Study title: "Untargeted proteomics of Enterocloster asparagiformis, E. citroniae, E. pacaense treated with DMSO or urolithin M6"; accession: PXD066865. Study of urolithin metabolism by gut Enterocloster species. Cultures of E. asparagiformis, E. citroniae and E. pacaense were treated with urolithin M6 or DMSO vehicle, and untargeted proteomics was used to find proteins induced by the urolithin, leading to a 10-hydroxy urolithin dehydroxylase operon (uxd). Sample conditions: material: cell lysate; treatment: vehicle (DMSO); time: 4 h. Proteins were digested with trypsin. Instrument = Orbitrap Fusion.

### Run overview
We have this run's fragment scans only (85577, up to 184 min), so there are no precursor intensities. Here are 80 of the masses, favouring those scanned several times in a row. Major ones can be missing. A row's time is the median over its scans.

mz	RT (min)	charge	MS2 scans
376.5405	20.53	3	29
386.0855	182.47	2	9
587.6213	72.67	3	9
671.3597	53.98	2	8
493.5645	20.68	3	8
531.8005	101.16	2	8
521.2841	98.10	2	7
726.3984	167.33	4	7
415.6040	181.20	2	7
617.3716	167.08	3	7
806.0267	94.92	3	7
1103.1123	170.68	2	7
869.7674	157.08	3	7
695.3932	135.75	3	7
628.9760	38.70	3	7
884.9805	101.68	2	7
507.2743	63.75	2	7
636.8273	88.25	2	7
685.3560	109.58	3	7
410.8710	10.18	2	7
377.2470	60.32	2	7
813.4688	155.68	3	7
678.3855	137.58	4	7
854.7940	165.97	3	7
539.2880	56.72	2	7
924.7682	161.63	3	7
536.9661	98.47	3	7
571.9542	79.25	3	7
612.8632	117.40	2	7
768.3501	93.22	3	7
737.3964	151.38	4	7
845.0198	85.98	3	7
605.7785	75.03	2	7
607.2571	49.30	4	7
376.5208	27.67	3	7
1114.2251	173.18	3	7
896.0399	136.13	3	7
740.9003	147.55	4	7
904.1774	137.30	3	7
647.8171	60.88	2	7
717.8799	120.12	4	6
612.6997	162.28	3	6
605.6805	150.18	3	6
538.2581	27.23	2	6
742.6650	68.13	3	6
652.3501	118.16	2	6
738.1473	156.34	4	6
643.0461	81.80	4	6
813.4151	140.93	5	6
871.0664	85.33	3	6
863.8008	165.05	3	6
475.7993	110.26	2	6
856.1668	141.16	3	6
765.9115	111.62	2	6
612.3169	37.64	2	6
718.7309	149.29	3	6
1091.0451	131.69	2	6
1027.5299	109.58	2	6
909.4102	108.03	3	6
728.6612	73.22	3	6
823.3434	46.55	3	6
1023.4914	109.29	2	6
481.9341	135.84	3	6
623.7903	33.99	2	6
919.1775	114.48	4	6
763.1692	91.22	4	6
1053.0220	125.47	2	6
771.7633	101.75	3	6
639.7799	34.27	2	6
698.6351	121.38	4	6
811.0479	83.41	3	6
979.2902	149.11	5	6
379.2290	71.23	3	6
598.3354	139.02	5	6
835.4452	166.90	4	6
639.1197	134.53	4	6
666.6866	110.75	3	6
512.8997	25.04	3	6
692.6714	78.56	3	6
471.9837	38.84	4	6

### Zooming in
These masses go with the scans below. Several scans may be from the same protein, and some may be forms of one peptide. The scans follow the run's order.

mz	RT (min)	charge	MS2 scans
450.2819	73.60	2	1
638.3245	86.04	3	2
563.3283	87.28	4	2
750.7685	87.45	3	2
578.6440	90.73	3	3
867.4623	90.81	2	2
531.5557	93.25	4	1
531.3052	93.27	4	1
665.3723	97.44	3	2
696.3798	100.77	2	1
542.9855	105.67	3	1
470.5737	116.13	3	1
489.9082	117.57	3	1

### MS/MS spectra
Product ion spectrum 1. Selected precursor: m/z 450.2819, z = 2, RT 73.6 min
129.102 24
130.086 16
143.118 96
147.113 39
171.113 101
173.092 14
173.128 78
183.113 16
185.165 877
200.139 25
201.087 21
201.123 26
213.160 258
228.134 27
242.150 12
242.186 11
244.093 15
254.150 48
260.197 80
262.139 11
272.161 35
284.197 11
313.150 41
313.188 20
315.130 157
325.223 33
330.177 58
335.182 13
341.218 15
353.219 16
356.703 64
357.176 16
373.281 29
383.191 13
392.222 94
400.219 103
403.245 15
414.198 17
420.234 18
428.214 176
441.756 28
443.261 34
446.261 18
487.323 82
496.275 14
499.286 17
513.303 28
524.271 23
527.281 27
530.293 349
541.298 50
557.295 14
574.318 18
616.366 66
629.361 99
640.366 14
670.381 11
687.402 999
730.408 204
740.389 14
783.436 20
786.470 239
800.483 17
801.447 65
Ions assigned:
* 129.102 = y1-H2O
* 130.086 = y1-NH3
* 143.118 = int VA-CO
* 147.113 = y1
* 171.113 = int VA
* 173.092 = int AE-CO
* 185.165 = a2
* 200.139 = int NI-CO
* 201.087 = int AE
* 213.160 = b2
* 228.134 = int NI
* 242.186 = y2-H2O
* 244.093 = int EN
* 260.197 = y2
* 284.197 = b3
* 315.130 = int AEN
* 341.218 = int NIL
* 357.176 = int ENI
* 373.281 = y3
* 414.198 = int VAEN
* 428.214 = int AENI
* 487.323 = y4
* 499.286 = a5
* 527.281 = b5
* 616.366 = y5
* 640.366 = b6
* 670.381 = y6-NH3
* 687.402 = y6
* 786.470 = y7
Candidates, best first:
1) IVAENILK, confident

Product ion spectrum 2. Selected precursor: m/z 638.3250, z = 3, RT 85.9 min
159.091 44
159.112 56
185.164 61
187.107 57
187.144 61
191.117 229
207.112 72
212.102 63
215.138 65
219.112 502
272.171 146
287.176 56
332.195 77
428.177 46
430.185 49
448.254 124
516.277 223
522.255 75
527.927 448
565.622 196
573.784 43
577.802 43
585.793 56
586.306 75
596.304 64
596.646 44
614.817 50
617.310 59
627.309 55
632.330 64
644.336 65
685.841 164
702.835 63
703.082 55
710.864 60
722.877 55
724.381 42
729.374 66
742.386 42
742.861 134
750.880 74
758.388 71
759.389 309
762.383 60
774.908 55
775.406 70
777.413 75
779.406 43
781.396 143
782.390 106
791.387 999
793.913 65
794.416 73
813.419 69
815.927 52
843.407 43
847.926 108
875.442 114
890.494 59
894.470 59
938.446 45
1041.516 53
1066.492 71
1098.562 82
Ions assigned:
* 191.117 = a2
* 212.102 = int PN
* 219.112 = b2
* 332.195 = b3
* 428.177 = int PNSE
* 516.277 = y6
* 527.927 = y15 3+
* 565.622 = y16 3+
* 577.802 = y11 2+
* 627.309 = y7-NH3
* 632.330 = precursor-H2O 3+
* 644.336 = y7
* 685.841 = y13 2+
* 710.864 = y14-CH4SO 2+
* 742.861 = y14 2+
* 781.396 = y8
* 782.390 = b14-H2O 2+
* 791.387 = b14 2+
* 815.927 = y16-CH4SO 2+
* 847.926 = y16 2+
* 894.470 = y9
* 1041.516 = y10
Candidates, best first:
1) FALPNSEIM[Oxidation]IHQPSGGAK, confident

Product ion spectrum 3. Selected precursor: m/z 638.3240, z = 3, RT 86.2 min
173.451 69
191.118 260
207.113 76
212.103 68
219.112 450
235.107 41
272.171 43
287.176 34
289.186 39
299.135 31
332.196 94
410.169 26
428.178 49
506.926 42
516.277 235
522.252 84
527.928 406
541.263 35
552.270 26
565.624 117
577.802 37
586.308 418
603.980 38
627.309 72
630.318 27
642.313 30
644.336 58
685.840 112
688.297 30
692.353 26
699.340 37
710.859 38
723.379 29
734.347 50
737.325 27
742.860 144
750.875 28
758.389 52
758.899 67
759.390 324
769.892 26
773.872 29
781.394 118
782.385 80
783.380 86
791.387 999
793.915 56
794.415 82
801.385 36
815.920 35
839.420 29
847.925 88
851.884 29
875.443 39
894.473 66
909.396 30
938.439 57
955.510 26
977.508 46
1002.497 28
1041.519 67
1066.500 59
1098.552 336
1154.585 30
The same precursor as scan 2 and at about the same time. Recurring here: that scan's y9, y10, y11 2+, y13 2+, y14 2+, y15 3+, y16 2+ and y16 3+.
Ions assigned:
* 191.118 = a2
* 212.103 = int PN
* 219.112 = b2
* 299.135 = int PNS
* 332.196 = b3
* 428.178 = int PNSE
* 516.277 = y6
* 527.928 = y15 3+
* 541.263 = int PNSEI
* 565.624 = y16 3+
* 577.802 = y11 2+
* 627.309 = y7-NH3
* 630.318 = b6
* 642.313 = y12 2+
* 644.336 = y7
* 685.840 = y13 2+
* 688.297 = int PNSEIM[Oxidation]
* 699.340 = b12 2+
* 710.859 = y14-CH4SO 2+
* 734.347 = y14-NH3 2+
* 742.860 = y14 2+
* 781.394 = y8
* 782.385 = b14-H2O 2+
* 791.387 = b14 2+
* 847.925 = y16 2+
* 894.473 = y9
* 977.508 = y10-CH4SO
* 1041.519 = y10
* 1154.585 = y11
Candidates, best first:
1) FALPNSEIM[Oxidation]IHQPSGGAK, confident

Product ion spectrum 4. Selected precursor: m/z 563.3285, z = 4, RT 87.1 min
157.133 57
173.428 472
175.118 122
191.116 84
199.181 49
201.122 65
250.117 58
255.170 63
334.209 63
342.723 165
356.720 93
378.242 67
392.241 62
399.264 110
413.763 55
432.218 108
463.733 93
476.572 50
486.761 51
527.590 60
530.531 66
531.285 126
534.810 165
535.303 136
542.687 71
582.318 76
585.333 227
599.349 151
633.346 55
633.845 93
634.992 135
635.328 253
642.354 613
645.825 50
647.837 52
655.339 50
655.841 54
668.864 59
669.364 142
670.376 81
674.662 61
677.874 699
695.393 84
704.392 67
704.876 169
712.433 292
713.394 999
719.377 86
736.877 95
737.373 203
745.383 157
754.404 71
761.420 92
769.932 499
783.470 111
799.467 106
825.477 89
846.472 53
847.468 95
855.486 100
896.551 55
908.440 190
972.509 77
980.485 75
Ions assigned:
* 175.118 = y1
* 356.720 = b6 2+
* 534.810 = y9 2+
* 582.318 = b5-NH3
* 585.333 = y10 2+
* 599.349 = b5
* 633.346 = y11-H2O 2+
* 633.845 = y11-NH3 2+
* 642.354 = y11 2+
* 668.864 = y12-H2O 2+
* 669.364 = y12-NH3 2+
* 677.874 = y12 2+
* 704.392 = y13-H2O 2+
* 704.876 = y13-NH3 2+
* 712.433 = b6
* 713.394 = y13 2+
* 761.420 = y14-NH3 2+
* 769.932 = y14 2+
* 855.486 = y7
* 896.551 = b8
Candidates, best first:
1) KKLNDILAANTGRPIEVIER, fairly confident

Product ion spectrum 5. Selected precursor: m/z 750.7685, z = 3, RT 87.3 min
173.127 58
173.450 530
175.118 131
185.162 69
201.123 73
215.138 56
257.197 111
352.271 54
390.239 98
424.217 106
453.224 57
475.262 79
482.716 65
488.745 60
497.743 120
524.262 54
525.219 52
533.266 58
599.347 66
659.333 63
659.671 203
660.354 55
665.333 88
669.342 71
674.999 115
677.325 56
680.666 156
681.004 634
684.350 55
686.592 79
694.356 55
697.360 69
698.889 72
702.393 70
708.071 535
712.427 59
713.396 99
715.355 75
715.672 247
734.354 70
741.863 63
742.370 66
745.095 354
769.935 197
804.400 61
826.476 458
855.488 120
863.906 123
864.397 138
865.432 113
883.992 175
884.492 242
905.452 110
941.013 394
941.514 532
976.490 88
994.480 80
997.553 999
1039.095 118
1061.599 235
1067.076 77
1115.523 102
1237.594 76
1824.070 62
Same neutral mass as scan 4, at another charge and at about the same time. Shared peaks include scan 4's b5, b6, y1, y7, y13 2+ and y14 2+.
Ions assigned:
* 175.118 = y1
* 257.197 = b2
* 352.271 = b3-H2O
* 599.347 = b5
* 708.071 = y19 3+
* 712.427 = b6
* 713.396 = y13 2+
* 745.095 = precursor-NH3 3+
* 769.935 = y14 2+
* 826.476 = y15 2+
* 855.488 = y7
* 883.992 = y16 2+
* 884.492 = y16 2+ iso1
* 941.013 = y17 2+
* 941.514 = y17 2+ iso1
* 997.553 = y18 2+
* 1061.599 = y19 2+
Candidates, best first:
1) KKLNDILAANTGRPIEVIER, fairly confident

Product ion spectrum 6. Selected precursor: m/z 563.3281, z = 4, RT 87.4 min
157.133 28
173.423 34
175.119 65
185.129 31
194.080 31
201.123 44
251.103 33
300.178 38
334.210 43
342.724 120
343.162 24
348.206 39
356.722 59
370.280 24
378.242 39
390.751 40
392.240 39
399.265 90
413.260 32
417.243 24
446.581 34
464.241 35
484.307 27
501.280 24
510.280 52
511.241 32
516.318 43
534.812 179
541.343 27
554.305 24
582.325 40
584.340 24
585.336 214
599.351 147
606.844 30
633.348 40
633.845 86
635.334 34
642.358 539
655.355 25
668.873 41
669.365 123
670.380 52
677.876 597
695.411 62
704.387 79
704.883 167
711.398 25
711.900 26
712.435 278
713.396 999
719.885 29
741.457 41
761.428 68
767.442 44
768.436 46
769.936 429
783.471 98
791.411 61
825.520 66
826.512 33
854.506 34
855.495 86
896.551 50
The same neutral mass as scan 5, in a different charge state and at about the same time. Recurring here: that scan's b5, b6, y1, y7, y13 2+ and y14 2+.
Ions assigned:
* 157.133 = int LA-CO
* 175.119 = y1
* 185.129 = int LA
* 300.178 = b5 2+
* 343.162 = int LND
* 348.206 = b6-NH3 2+
* 356.722 = b6 2+
* 370.280 = b3
* 413.260 = b7 2+
* 417.243 = y3
* 516.318 = y4
* 534.812 = y9 2+
* 582.325 = b5-NH3
* 585.336 = y10 2+
* 599.351 = b5
* 633.348 = y11-H2O 2+
* 633.845 = y11-NH3 2+
* 642.358 = y11 2+
* 668.873 = y12-H2O 2+
* 669.365 = y12-NH3 2+
* 677.876 = y12 2+
* 695.411 = b6-NH3
* 704.387 = y13-H2O 2+
* 704.883 = y13-NH3 2+
* 712.435 = b6
* 713.396 = y13 2+
* 761.428 = y14-NH3 2+
* 769.936 = y14 2+
* 825.520 = b7
* 855.495 = y7
* 896.551 = b8
Candidates, best first:
1) KKLNDILAANTGRPIEVIER, confident

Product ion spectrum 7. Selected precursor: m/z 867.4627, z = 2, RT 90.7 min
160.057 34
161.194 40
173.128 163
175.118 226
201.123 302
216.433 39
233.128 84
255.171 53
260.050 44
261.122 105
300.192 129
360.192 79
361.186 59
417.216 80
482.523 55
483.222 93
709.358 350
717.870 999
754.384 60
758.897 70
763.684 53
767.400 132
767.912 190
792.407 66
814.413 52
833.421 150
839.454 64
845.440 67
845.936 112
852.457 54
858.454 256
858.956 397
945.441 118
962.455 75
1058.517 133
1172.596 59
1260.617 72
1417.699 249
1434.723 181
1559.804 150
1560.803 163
Ions assigned:
* 173.128 = a2
* 175.118 = y1
* 201.123 = b2
* 233.128 = int PY-CO
* 261.122 = int PY
* 300.192 = b3
* 360.192 = int VPY
* 361.186 = y3
* 417.216 = y7 2+
* 709.358 = y12-NH3 2+
* 717.870 = y12 2+
* 758.897 = y13-NH3 2+
* 767.400 = y13 2+
* 833.421 = y7
* 858.454 = precursor-H2O 2+
* 858.956 = precursor-NH3 2+
* 945.441 = y8-NH3
* 962.455 = y8
* 1058.517 = y9-NH3
* 1417.699 = y12-NH3
* 1434.723 = y12
* 1559.804 = b14
* 1560.803 = b14 iso1
Candidates, best first:
1) SLVPYVIEQTSRGER, fairly confident

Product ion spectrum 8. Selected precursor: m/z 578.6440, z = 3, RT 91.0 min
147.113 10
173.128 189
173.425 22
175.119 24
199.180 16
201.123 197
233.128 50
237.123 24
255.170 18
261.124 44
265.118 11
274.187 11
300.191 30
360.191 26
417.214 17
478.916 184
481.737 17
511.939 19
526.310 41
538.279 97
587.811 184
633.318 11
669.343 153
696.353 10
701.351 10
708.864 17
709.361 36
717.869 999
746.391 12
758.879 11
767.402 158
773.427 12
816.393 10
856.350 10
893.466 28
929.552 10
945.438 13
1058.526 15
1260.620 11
The same neutral mass as scan 7, in a different charge state and at about the same time. The peaks in common include that scan's b2, b3, y1, y7 2+, y12 2+ and y13 2+.
Ions assigned:
* 173.128 = a2
* 175.119 = y1
* 201.123 = b2
* 233.128 = int PY-CO
* 261.124 = int PY
* 300.191 = b3
* 360.191 = int VPY
* 417.214 = y7 2+
* 478.916 = y12 3+
* 481.737 = y8 2+
* 511.939 = y13 3+
* 538.279 = y9 2+
* 587.811 = y10 2+
* 669.343 = y11 2+
* 708.864 = y12-H2O 2+
* 709.361 = y12-NH3 2+
* 717.869 = y12 2+
* 767.402 = y13 2+
* 816.393 = y7-NH3
* 945.438 = y8-NH3
* 1058.526 = y9-NH3
Candidates, best first:
1) SLVPYVIEQTSRGER, confident

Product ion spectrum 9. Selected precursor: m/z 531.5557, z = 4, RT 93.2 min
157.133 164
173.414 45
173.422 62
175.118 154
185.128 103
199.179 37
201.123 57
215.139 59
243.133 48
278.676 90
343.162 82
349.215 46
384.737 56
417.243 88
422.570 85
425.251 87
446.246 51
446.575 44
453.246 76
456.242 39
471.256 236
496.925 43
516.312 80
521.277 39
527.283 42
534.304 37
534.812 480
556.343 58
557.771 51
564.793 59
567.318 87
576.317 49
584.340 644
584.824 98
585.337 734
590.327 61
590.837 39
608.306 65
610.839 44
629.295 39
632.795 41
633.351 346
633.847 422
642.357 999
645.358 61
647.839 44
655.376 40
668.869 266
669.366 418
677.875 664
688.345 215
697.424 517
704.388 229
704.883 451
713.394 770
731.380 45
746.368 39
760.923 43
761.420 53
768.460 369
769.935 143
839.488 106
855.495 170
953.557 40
Ions assigned:
* 157.133 = int LA-CO
* 175.118 = y1
* 185.128 = int LA
* 215.139 = int IE-CO
* 243.133 = int IE
* 343.162 = int LND
* 349.215 = b6 2+
* 384.737 = b7 2+
* 417.243 = y3
* 453.246 = b4-H2O
* 456.242 = int LNDI
* 471.256 = b4
* 516.312 = y4
* 534.812 = y9 2+
* 556.343 = a5
* 567.318 = b5-NH3
* 584.340 = b5
* 585.337 = y10 2+
* 633.351 = y11-H2O 2+
* 633.847 = y11-NH3 2+
* 642.357 = y11 2+
* 645.358 = y5
* 668.869 = y12-H2O 2+
* 669.366 = y12-NH3 2+
* 677.875 = y12 2+
* 697.424 = b6
* 704.388 = y13-H2O 2+
* 704.883 = y13-NH3 2+
* 713.394 = y13 2+
* 760.923 = y14-H2O 2+
* 761.420 = y14-NH3 2+
* 768.460 = b7
* 769.935 = y14 2+
* 839.488 = b8
* 855.495 = y7
Candidates, best first:
1) KLNDILAANTGRPIEVIER selected as M+1, confident

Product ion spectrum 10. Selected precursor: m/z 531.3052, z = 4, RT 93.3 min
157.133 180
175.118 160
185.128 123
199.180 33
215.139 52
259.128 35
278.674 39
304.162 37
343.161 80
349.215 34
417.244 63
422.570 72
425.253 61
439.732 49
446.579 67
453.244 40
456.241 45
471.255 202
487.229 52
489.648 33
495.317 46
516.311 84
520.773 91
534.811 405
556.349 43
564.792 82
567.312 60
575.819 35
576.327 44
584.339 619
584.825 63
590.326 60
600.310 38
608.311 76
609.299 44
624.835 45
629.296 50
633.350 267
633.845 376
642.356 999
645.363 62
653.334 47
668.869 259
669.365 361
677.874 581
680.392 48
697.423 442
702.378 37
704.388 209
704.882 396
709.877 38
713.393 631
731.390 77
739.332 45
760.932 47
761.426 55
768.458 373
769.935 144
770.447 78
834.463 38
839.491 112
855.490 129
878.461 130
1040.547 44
Compared with scan 6, this peptide measures about 128.09 Da lighter. Recurring here: that scan's y3, y4, y7, y9 2+, y11 2+, y12 2+, y13 2+ and y14 2+. Moved by the same mass, divided by the ion's charge: that scan's b5 to 471.255 (b4 here), b6 to 584.339 (b5 here), b7 to 697.423 (b6 here), b7 2+ to 349.215 (b6 2+ here), b8 to 768.458 (b7 here).
Ions assigned:
* 157.133 = int LA-CO
* 175.118 = y1
* 185.128 = int LA
* 304.162 = y2
* 343.161 = int LND
* 349.215 = b6 2+
* 417.244 = y3
* 453.244 = b4-H2O
* 456.241 = int LNDI
* 471.255 = b4
* 516.311 = y4
* 534.811 = y9 2+
* 567.312 = b5-NH3
* 576.327 = y10-H2O 2+
* 584.339 = b5
* 633.350 = y11-H2O 2+
* 633.845 = y11-NH3 2+
* 642.356 = y11 2+
* 668.869 = y12-H2O 2+
* 669.365 = y12-NH3 2+
* 677.874 = y12 2+
* 680.392 = b6-NH3
* 697.423 = b6
* 704.388 = y13-H2O 2+
* 704.882 = y13-NH3 2+
* 713.393 = y13 2+
* 760.932 = y14-H2O 2+
* 761.426 = y14-NH3 2+
* 768.458 = b7
* 769.935 = y14 2+
* 839.491 = b8
* 855.490 = y7
Candidates, best first:
1) KLNDILAANTGRPIEVIER, confident

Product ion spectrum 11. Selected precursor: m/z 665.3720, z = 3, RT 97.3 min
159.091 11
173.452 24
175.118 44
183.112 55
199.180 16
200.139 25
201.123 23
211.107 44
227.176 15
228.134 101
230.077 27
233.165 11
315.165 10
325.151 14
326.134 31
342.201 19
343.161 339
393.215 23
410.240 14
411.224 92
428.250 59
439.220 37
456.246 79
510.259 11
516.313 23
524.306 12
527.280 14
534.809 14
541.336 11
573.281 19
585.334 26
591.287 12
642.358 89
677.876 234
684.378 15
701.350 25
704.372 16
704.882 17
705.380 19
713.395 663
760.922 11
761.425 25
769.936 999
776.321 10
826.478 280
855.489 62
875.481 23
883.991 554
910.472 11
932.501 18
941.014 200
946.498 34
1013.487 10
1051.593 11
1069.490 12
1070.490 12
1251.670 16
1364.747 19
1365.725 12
Compared with scan 10, the neutral mass is about 128.10 Da lighter. Shared peaks include that scan's y1, y4, y7, y9 2+, y11 2+, y12 2+, y13 2+ and y14 2+. Moved by the same mass: that scan's b4 to 343.161 (b3 here), b5 to 456.246 (b4 here).
Ions assigned:
* 175.118 = y1
* 199.180 = int IL-CO
* 200.139 = a2
* 211.107 = b2-NH3
* 227.176 = int IL
* 228.134 = b2
* 230.077 = int ND
* 315.165 = a3
* 325.151 = b3-H2O
* 326.134 = b3-NH3
* 342.201 = int DIL
* 343.161 = b3
* 428.250 = y7 2+
* 439.220 = b4-NH3
* 456.246 = b4
* 516.313 = y4
* 534.809 = y9 2+
* 585.334 = y10 2+
* 642.358 = y11 2+
* 677.876 = y12 2+
* 704.882 = y13-NH3 2+
* 705.380 = y13-NH3 2+ iso1
* 713.395 = y13 2+
* 761.425 = y14-NH3 2+
* 769.936 = y14 2+
* 826.478 = y15 2+
* 855.489 = y7
* 875.481 = y16-NH3 2+
* 883.991 = y16 2+
* 932.501 = y17-NH3 2+
* 941.014 = y17 2+
* 1051.593 = y9-NH3
Candidates, best first:
1) LNDILAANTGRPIEVIER, confident

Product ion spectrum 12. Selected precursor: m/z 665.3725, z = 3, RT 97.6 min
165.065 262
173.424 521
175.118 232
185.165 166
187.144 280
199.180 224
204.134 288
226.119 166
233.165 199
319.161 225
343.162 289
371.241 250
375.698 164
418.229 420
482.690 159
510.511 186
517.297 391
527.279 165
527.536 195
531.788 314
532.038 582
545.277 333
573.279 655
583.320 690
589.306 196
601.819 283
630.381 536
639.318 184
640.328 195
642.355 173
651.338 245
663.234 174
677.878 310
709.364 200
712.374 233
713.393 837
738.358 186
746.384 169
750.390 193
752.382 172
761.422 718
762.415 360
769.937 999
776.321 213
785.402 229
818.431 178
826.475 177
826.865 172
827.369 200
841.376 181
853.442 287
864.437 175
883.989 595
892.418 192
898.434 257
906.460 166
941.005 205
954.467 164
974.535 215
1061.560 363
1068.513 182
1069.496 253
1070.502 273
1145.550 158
Same precursor as scan 11 and at about the same time. The peaks in common include scan 11's y1, y11 2+, y12 2+, y13 2+, y14 2+, y15 2+, y16 2+ and y17 2+.
Ions assigned:
* 175.118 = y1
* 343.162 = b3
* 642.355 = y11 2+
* 677.878 = y12 2+
* 713.393 = y13 2+
* 761.422 = y14-NH3 2+
* 769.937 = y14 2+
* 826.475 = y15 2+
* 883.989 = y16 2+
* 941.005 = y17 2+
Candidates, best first:
1) LNDILAANTGRPIEVIER, fairly confident

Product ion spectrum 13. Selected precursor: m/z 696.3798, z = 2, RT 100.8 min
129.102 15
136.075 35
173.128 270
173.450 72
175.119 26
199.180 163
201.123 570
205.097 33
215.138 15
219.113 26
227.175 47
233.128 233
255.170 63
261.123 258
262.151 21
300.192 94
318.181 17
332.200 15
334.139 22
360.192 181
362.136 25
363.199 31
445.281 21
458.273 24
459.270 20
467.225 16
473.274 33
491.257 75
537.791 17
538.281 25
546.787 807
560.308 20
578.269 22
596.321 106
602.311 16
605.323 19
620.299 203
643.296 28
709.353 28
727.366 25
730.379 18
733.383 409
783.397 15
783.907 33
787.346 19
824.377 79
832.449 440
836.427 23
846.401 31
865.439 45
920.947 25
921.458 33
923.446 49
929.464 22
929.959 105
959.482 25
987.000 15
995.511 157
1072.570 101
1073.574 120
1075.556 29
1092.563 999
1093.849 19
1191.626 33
Against scan 8, this peptide measures about 342.17 Da lighter. Recurring here: that scan's b2, b3 and y1. Shifted by that mass, divided by the ion's charge: scan 8's y12 2+ to 546.787 (y9 2+ here), y13 2+ to 596.321 (y10 2+ here).
Ions assigned:
* 136.075 = immonium Y
* 173.128 = a2
* 175.119 = y1
* 201.123 = b2
* 233.128 = int PY-CO
* 261.123 = int PY
* 262.151 = y2
* 300.192 = b3
* 360.192 = int VPY
* 363.199 = y3
* 473.274 = int LVPY
* 491.257 = y4
* 546.787 = y9 2+
* 560.308 = b5
* 596.321 = y10 2+
* 620.299 = y5
* 730.379 = int PYVIEQ
* 733.383 = y6
* 832.449 = y7
* 995.511 = y8
* 1092.563 = y9
* 1191.626 = y10
Candidates, best first:
1) SLVPYVIEQTSR, confident

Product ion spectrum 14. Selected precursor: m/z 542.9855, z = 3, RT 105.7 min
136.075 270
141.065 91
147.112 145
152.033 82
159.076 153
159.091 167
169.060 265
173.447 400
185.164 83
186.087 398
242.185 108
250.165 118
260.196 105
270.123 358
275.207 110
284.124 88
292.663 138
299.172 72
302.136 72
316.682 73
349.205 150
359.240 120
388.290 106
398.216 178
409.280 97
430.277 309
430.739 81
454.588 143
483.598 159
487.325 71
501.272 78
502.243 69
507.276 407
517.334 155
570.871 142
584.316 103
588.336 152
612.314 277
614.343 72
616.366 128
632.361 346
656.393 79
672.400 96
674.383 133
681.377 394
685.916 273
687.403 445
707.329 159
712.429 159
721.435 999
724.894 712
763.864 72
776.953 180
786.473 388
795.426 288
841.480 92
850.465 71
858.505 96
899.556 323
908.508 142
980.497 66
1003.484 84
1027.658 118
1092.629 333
Against scan 1, the neutral mass is about 727.39 Da heavier. The peaks in common include that scan's y1, y2, y4, y5, y6 and y7.
Ions assigned:
* 147.112 = y1
* 169.060 = b2-NH3
* 186.087 = b2
* 242.185 = y2-H2O
* 260.196 = y2
* 284.124 = int ATE-H2O
* 302.136 = int ATE
* 487.325 = y4
* 570.871 = y10 2+
* 616.366 = y5
* 685.916 = y12 2+
* 687.403 = y6
* 712.429 = y13-H2O 2+
* 721.435 = y13 2+
* 776.953 = y14-NH3 2+
* 786.473 = y7
* 841.480 = b8
* 899.556 = y8
* 1027.658 = y9
Candidates, best first:
1) GQATEIKIVAENILK, confident

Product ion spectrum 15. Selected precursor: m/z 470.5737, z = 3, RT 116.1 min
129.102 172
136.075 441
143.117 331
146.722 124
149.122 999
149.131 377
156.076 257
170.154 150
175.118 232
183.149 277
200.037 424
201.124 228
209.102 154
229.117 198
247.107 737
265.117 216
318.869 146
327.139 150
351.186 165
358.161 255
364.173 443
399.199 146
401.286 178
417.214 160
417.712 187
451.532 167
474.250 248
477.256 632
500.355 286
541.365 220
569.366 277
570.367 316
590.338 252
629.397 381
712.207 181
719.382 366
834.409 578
Ions assigned:
* 136.075 = immonium Y
* 156.076 = y1
* 265.117 = a2
* 351.186 = y6-H2O 2+
* 358.161 = int IDE
* 364.173 = y3
* 417.712 = y7 2+
* 474.250 = y8 2+
* 477.256 = y4
* 590.338 = y5
* 719.382 = y6
* 834.409 = y7
Candidates, best first:
1) EYGLIDEIIAHH, confident

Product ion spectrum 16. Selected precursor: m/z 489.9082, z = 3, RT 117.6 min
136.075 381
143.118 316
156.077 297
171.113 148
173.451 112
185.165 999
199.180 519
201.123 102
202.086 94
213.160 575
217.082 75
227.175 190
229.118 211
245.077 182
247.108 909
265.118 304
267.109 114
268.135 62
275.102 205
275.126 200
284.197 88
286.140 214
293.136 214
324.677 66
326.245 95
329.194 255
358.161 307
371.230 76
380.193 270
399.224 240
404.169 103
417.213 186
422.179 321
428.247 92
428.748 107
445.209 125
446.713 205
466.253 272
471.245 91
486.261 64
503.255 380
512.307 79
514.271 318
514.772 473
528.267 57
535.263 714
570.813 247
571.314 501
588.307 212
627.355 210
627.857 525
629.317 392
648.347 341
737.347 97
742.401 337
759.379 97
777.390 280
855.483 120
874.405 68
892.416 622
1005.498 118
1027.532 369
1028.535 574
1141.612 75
Ions assigned:
* 136.075 = immonium Y
* 156.077 = y1
* 265.118 = a2
* 268.135 = y4 2+
* 275.102 = b2-H2O
* 275.126 = y2-H2O
* 284.197 = int GLI
* 293.136 = y2
* 324.677 = y5 2+
* 358.161 = int IDE
* 380.193 = y6-H2O 2+
* 399.224 = int GLID
* 404.169 = y3-H2O
* 422.179 = y3
* 445.209 = b4-H2O
* 446.713 = y7 2+
* 471.245 = int LIDE
* 503.255 = y8 2+
* 535.263 = y4
* 588.307 = y10 2+
* 648.347 = y5
* 759.379 = y6-H2O
* 777.390 = y6
* 874.405 = y7-H2O
* 892.416 = y7
* 1005.498 = y8
* 1028.535 = b9-H2O
Candidates, best first:
1) EYGLIDEIIEHH, confident
Apparently also in the isolation window: LVLLGDILYHGPR (3+, m/z 489.29): b2 213.160, b3 326.245, y3 329.194, y4 466.253, y5 629.317, y6 742.401, y7 855.483, y9 1027.532

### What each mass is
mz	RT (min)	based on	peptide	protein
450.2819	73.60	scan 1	IVAENILK	clpP
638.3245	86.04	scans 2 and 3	FALPNSEIM[Oxidation]IHQPSGGAK	clpP
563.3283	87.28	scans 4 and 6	KKLNDILAANTGRPIEVIER	clpP
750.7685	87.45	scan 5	KKLNDILAANTGRPIEVIER	clpP
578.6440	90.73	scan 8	SLVPYVIEQTSRGER	clpP
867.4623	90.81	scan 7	SLVPYVIEQTSRGER	clpP
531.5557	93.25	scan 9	KLNDILAANTGRPIEVIER selected as M+1	clpP
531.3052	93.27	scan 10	KLNDILAANTGRPIEVIER	clpP
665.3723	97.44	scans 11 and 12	LNDILAANTGRPIEVIER	clpP
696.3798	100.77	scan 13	SLVPYVIEQTSR	clpP
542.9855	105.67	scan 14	GQATEIKIVAENILK	clpP
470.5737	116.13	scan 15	EYGLIDEIIAHH	a variant or close relative of clpP
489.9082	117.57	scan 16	EYGLIDEIIEHH	clpP

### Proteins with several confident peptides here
- Scans 1, 2, 3, 4, 5, 6, 7, 8, 9, 10, 11, 12, 13, 14, 15 and 16: 10 peptides of ATP-dependent Clp protease proteolytic subunit (clpP, A0A3E2VFN5, Enterocloster citroniae) or of its close relatives.